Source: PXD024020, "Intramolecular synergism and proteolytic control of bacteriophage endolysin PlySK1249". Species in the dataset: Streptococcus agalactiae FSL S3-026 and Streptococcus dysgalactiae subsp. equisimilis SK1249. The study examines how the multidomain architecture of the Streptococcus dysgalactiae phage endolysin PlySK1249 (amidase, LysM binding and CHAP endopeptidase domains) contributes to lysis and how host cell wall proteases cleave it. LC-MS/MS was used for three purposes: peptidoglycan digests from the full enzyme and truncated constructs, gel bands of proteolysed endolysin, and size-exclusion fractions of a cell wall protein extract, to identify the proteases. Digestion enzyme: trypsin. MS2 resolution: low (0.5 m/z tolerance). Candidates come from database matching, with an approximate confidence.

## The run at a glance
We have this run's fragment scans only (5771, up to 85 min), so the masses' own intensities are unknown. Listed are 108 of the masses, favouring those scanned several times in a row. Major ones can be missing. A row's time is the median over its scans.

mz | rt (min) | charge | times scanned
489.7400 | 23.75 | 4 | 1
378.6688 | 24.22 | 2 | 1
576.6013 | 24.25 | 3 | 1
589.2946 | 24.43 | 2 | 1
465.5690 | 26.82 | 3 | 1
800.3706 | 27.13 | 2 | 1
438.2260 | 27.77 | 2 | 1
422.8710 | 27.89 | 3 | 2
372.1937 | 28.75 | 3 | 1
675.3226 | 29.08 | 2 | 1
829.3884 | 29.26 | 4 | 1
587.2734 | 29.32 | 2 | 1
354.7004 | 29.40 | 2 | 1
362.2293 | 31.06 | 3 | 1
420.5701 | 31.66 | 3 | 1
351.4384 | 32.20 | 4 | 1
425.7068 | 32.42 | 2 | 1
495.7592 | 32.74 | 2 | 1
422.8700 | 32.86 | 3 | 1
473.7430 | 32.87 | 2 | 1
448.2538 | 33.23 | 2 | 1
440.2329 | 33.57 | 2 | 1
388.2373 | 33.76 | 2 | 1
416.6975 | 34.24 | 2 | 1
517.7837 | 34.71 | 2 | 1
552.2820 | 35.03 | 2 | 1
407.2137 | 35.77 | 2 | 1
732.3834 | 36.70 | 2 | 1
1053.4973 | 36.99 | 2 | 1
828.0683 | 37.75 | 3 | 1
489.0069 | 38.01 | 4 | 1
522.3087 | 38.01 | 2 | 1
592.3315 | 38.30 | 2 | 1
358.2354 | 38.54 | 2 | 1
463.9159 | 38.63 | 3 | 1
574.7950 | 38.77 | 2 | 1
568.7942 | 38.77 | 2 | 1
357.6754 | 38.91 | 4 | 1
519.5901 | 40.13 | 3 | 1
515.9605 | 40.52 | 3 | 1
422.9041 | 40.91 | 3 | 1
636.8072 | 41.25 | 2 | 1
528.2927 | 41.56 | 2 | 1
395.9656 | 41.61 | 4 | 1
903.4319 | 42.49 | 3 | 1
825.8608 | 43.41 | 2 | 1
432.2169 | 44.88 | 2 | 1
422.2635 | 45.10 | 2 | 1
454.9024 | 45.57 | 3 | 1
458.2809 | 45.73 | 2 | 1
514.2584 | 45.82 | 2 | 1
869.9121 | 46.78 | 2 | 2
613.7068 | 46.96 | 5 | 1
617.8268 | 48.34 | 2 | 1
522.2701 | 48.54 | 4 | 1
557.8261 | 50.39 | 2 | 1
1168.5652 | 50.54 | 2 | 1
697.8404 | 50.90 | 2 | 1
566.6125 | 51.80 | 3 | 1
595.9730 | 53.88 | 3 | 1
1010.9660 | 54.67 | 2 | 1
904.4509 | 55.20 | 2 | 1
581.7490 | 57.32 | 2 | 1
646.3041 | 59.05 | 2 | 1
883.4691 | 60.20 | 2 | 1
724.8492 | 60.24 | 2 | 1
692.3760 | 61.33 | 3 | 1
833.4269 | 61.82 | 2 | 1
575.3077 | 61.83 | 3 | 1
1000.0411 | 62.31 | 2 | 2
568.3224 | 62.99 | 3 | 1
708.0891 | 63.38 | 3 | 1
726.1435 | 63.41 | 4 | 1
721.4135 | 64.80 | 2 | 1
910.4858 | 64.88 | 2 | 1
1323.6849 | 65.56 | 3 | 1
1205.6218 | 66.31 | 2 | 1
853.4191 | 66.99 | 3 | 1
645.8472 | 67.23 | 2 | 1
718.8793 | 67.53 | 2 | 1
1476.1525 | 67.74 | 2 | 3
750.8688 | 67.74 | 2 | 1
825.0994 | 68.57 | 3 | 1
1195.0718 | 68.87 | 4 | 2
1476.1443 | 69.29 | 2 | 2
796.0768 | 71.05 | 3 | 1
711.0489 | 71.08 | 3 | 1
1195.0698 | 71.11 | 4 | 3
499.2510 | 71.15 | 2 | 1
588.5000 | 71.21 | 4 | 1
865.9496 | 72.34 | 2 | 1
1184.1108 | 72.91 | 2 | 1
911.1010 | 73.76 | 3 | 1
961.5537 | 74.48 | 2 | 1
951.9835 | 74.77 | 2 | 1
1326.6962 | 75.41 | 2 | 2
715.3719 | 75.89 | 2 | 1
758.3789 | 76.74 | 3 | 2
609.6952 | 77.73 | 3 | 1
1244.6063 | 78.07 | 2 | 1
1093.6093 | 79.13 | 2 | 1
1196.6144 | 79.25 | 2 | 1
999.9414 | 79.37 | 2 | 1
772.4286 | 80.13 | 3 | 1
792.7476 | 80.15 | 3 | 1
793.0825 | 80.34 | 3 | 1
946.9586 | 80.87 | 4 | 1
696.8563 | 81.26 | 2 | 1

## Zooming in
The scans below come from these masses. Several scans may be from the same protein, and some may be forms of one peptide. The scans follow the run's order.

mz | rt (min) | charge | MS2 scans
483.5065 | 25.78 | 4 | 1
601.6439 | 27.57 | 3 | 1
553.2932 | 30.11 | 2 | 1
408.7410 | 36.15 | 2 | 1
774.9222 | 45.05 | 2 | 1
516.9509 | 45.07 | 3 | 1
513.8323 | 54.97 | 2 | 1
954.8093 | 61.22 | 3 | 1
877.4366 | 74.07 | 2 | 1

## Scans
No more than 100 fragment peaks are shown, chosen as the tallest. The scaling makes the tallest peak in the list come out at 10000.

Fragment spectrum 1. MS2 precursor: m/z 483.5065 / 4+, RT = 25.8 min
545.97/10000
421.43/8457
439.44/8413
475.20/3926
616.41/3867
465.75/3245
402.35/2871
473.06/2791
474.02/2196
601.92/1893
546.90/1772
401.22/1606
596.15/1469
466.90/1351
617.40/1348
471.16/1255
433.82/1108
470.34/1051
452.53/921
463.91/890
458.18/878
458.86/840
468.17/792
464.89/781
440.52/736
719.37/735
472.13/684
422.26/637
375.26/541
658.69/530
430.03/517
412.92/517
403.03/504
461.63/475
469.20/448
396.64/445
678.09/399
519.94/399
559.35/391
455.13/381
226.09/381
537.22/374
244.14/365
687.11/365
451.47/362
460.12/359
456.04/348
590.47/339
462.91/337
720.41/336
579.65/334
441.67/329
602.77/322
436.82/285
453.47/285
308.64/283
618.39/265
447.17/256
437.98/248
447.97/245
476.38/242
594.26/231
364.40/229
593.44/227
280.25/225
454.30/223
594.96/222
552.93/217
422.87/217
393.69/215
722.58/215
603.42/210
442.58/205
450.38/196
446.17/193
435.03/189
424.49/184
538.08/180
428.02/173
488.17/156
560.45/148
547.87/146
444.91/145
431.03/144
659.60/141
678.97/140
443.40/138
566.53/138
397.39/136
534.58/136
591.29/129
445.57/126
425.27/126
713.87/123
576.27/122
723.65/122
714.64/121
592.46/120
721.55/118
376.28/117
Annotated peaks:
375.26: y3+ +VEK
559.35: y5+ +AI
616.41: y6+ +G
421.43: y8++ +PQ
601.92: y16+++
545.97: b9++
439.44: b11+++ +PQ
470.34: y4-H2O+
376.28: y3+ isotope
560.45: y5+ isotope
617.40: y6+ isotope
Potential peptides:
1. KHQKPNNENPQGAIVEK, 90%

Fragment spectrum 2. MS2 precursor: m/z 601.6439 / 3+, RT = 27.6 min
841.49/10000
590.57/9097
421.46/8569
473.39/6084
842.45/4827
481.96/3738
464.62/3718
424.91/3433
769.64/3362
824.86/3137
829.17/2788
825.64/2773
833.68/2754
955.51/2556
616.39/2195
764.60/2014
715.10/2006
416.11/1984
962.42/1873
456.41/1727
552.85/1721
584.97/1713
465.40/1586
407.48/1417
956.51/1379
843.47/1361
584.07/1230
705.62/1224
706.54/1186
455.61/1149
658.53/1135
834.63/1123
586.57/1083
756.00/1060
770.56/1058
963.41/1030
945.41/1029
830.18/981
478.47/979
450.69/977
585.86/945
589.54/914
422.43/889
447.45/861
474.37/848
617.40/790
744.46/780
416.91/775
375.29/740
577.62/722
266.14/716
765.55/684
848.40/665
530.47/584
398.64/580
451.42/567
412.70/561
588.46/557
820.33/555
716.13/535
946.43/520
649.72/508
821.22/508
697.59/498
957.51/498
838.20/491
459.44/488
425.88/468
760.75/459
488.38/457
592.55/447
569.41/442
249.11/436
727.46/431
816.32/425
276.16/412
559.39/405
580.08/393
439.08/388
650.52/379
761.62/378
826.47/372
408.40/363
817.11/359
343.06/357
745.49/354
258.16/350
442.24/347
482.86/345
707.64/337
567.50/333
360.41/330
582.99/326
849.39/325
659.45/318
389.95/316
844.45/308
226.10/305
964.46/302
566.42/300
Against scan 1, this peptide measures about 128.09 Da lighter. Shared peaks include scan 1's y3+, y5+, y6+ and y8++. Shifted by that mass, divided by the ion's charge: that scan's b9++ to 481.96 (b8++ here).
Annotated peaks:
276.16: y2+ +EK
375.29: y3+ +V
488.38: y4+ +I
559.39: y5+ +A
616.39: y6+ +G
744.46: y7+ +Q
841.49: y8+ +P
421.46: y8++
955.51: y9+ +N
478.47: y9++
705.62: y13++
769.64: y14++ +K
833.68: y15++ +Q
266.14: b2+ +HQ
848.40: b7+
424.91: b7++
962.42: b8+ +N
481.96: b8++
658.53: b12++
715.10: b13++ +I
764.60: b14++ +V
829.17: b15++ +E
258.16: y2-H2O+
617.40: y6+ isotope
745.49: y7+ isotope
842.45: y8+ isotope
849.39: b7+ isotope
956.51: y9+ isotope
963.41: b8+ isotope
Potential peptides:
1. HQKPNNENPQGAIVEK, 99%

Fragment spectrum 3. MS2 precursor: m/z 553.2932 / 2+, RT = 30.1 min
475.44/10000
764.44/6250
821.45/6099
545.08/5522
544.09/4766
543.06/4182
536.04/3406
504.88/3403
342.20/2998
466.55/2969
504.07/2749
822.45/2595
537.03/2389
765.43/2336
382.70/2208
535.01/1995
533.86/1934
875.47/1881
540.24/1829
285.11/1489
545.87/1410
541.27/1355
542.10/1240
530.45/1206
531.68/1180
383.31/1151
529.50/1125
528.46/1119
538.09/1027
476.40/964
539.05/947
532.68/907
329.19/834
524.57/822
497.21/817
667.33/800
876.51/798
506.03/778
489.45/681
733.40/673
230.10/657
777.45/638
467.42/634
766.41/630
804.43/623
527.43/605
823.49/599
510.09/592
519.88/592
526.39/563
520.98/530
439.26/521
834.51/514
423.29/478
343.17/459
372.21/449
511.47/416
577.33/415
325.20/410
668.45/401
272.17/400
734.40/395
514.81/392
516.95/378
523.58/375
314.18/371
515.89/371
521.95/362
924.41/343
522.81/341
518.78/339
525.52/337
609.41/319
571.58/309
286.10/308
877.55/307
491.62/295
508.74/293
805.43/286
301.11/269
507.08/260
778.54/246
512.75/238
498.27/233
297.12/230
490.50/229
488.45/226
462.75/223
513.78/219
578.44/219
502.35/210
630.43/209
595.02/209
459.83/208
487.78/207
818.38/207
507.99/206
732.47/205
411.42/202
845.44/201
Annotated peaks: none made
Potential peptides: no confident match

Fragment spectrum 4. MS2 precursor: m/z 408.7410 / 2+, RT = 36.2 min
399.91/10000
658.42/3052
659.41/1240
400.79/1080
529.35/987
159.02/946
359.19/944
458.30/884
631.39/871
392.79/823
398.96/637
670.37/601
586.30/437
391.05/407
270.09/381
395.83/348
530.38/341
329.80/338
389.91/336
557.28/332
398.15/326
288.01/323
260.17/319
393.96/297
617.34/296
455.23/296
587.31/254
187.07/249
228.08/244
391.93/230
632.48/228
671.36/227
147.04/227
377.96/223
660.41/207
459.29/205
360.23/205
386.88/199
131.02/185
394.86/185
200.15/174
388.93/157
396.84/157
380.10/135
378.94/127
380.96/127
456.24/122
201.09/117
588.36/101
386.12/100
Annotated peaks:
147.04: y1+ +K
458.30: y4+ +VVL
529.35: y5+ +A
658.42: y6+ +E
329.80: y6++
159.02: b2+ +GT
288.01: b3+ +E
557.28: b6+ +AVV
670.37: b7+ +L
270.09: b3-H2O+
359.19: b4+ or y3+
399.91: precursor-H2O++
459.29: y4+ isotope
530.38: y5+ isotope
659.41: y6+ isotope
671.36: b7+ isotope
Potential peptides:
1. GTEAVVLK, 90%

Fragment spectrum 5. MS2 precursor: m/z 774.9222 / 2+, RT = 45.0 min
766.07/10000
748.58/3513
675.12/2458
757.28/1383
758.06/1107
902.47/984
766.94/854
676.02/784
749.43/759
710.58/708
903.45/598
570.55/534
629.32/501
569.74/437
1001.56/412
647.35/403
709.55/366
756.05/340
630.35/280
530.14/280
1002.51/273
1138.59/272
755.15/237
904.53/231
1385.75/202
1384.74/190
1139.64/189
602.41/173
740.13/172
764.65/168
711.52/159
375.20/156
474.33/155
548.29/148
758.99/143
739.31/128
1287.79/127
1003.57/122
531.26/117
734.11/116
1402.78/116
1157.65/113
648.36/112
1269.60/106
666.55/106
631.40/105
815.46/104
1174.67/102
Annotated peaks:
902.47: y8+
1001.56: y9+ +V
1138.59: y10+ +H
569.74: y10++
675.12: y12++ +PI
710.58: y13++ +A
647.35: b6+
530.14: b5-H2O+
629.32: b6-H2O+
1385.75: b13-NH3+
766.07: precursor-H2O++
531.26: b5-H2O+ isotope
648.36: b6+ isotope
903.45: y8+ isotope
1002.51: y9+ isotope
1139.64: y10+ isotope
Potential peptides:
1. EAPIHVSNVQVLDK, 99%

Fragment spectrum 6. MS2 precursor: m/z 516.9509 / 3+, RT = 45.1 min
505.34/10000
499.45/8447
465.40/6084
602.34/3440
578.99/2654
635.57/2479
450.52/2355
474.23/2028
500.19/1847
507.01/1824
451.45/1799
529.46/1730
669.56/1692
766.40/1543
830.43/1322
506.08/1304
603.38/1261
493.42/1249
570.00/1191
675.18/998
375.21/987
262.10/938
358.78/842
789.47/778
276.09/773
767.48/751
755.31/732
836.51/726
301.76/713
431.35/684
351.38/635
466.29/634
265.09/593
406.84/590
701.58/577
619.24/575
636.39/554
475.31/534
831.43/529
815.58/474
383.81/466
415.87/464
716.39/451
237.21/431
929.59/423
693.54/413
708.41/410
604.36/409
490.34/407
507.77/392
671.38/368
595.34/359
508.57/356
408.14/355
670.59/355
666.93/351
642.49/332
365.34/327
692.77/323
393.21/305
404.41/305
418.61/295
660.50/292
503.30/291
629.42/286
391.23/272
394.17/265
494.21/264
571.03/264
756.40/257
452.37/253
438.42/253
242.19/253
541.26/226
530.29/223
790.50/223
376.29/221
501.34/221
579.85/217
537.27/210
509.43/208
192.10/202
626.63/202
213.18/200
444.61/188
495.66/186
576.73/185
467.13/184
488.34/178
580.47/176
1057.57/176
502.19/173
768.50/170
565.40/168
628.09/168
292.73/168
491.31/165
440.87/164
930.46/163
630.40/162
Annotated peaks:
262.10: y2+ +DK
375.21: y3+ +L
602.34: y5+ +QV
815.58: y7+ +NV
570.00: y10++ +HVS
675.18: y12++ +PI
450.52: y12+++
393.21: b4-H2O+
358.78: b7-H2O++
830.43: b8-H2O+
465.40: b9-H2O++
529.46: b10-H2O++
578.99: b11-H2O++
635.57: b12-H2O++
474.23: y4+ or b9++
376.29: y3+ isotope
603.38: y5+ isotope
831.43: b8-H2O+ isotope
Potential peptides:
1. EAPIHVSNVQVLDK, 99%

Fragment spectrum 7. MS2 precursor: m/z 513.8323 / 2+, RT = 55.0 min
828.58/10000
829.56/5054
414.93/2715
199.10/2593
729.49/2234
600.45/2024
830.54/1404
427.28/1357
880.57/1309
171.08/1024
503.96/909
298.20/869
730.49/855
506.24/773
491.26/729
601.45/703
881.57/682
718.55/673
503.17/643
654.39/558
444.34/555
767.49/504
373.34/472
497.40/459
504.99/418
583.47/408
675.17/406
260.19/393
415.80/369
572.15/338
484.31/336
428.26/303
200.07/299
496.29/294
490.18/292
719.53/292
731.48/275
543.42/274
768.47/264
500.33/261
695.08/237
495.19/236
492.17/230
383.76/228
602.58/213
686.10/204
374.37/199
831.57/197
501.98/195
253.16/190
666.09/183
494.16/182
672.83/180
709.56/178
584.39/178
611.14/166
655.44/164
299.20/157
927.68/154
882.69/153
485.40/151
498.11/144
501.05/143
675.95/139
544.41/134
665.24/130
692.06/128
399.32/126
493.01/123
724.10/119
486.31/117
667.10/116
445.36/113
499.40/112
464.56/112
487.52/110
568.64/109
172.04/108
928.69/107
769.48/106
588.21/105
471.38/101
Annotated peaks:
260.19: y2+ +IK
373.34: y3+ +L
444.34: y4+ +A
543.42: y5+ +V
600.45: y6+ +G
729.49: y7+ +E
828.58: y8+ +V
414.93: y8++
199.10: b2+ +VV
298.20: b3+ +V
427.28: b4+ +E
484.31: b5+ +G
654.39: b7+ +VA
767.49: b8+ +L
880.57: b9+ +I
171.08: a2+
428.26: b4+ isotope
445.36: y4+ isotope
601.45: y6+ isotope
655.44: b7+ isotope
730.49: y7+ isotope
768.47: b8+ isotope
829.56: y8+ isotope
881.57: b9+ isotope
Potential peptides:
1. VVVEGVALIK, 99%

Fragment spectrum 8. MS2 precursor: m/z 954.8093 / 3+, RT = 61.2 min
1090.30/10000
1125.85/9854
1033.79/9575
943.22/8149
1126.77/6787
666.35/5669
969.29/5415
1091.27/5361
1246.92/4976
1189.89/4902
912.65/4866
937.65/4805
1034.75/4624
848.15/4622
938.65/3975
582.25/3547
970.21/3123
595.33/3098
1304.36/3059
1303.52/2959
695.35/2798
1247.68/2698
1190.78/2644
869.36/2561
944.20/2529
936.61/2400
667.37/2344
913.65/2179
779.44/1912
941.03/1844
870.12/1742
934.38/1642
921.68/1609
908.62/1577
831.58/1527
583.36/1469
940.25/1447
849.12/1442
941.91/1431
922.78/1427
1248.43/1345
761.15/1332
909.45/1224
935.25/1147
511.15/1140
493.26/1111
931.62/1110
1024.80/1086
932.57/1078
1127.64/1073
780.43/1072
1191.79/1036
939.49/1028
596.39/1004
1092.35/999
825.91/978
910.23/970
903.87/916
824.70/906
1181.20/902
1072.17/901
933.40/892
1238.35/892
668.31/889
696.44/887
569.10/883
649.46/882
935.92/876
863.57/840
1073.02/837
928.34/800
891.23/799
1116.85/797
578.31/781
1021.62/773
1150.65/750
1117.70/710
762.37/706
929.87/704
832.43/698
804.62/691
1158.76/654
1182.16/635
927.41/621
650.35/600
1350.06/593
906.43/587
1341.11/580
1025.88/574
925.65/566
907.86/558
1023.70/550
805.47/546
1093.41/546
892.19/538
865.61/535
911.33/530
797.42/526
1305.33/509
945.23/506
Annotated peaks:
761.15: y13++
804.62: y14++ +S
848.15: y15++ +S
912.65: y16++ +E
969.29: y17++ +L
1033.79: y18++ +E
1090.30: y19++ +L
1125.85: y20++ +A
1189.89: y21++ +Q
1246.92: y22++ +N
1303.52: y23++ +L
869.36: y23+++
797.42: b7+
595.33: b5-H2O+
666.35: b6-H2O+
1021.62: b9-H2O+
1150.65: b10-H2O+
779.44: b14++ or b7-H2O+
596.39: b5-H2O+ isotope
667.37: b6-H2O+ isotope
Potential peptides:
1. EQLNQALELESSNTMSDENKIDLIK, 99%

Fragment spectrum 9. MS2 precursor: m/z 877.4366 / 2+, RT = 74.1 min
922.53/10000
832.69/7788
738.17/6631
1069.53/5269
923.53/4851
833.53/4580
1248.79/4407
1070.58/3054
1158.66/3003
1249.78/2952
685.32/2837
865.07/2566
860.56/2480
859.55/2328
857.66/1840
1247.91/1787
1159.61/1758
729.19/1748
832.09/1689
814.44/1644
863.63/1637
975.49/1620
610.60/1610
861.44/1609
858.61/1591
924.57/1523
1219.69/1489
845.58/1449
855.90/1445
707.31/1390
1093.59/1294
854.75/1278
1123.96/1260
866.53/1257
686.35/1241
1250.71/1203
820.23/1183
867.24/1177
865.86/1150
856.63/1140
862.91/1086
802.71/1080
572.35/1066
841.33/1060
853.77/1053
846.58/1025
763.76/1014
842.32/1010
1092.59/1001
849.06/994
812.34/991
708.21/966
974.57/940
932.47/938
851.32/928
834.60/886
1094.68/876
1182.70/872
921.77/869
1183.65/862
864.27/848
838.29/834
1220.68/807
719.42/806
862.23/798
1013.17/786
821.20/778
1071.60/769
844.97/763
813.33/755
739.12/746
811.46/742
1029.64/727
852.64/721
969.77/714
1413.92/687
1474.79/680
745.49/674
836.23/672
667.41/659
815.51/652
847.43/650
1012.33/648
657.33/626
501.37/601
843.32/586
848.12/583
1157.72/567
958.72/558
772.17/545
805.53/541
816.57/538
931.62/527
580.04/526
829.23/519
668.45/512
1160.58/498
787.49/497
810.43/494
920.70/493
Annotated peaks:
922.53: y8+
1069.53: y9+ +F
1182.70: y10+ +L
572.35: b5+
685.32: b6+ +L
832.69: b7+ +F
1092.59: b9+ +PY
667.41: b6-H2O+
814.44: b7-H2O+
657.33: a6+
686.35: b6+ isotope
815.51: b7-H2O+ isotope
833.53: b7+ isotope
923.53: y8+ isotope
1070.58: y9+ isotope
Potential peptides:
1. IDVDELFPYSELGEK, 65%
2. something unlisted, 35%

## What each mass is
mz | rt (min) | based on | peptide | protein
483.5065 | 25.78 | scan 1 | KHQKPNNENPQGAIVEK | rplX
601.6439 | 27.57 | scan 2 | HQKPNNENPQGAIVEK | rplX
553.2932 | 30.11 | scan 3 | unknown | -
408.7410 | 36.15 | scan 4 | GTEAVVLK | rplX
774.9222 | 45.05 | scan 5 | EAPIHVSNVQVLDK | rplX
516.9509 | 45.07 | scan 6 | EAPIHVSNVQVLDK | rplX
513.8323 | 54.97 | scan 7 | VVVEGVALIK | rplX
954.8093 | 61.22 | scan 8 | EQLNQALELESSNTMSDENKIDLIK | Transcriptional regulator in ATPase CF(0) region (A0AB74H2R9)
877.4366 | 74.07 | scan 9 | IDVDELFPYSELGEK (uncertain) | Transcriptional regulator in ATPase CF(0) region (A0AB74H2R9), if the peptide is right

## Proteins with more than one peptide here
- Scans 1, 2, 4, 5, 6 and 7: 5 peptides of Large ribosomal subunit protein uL24 (rplX, Q8E7T0). These scans cover residues 18-25 and 33-73 of its 101 residues.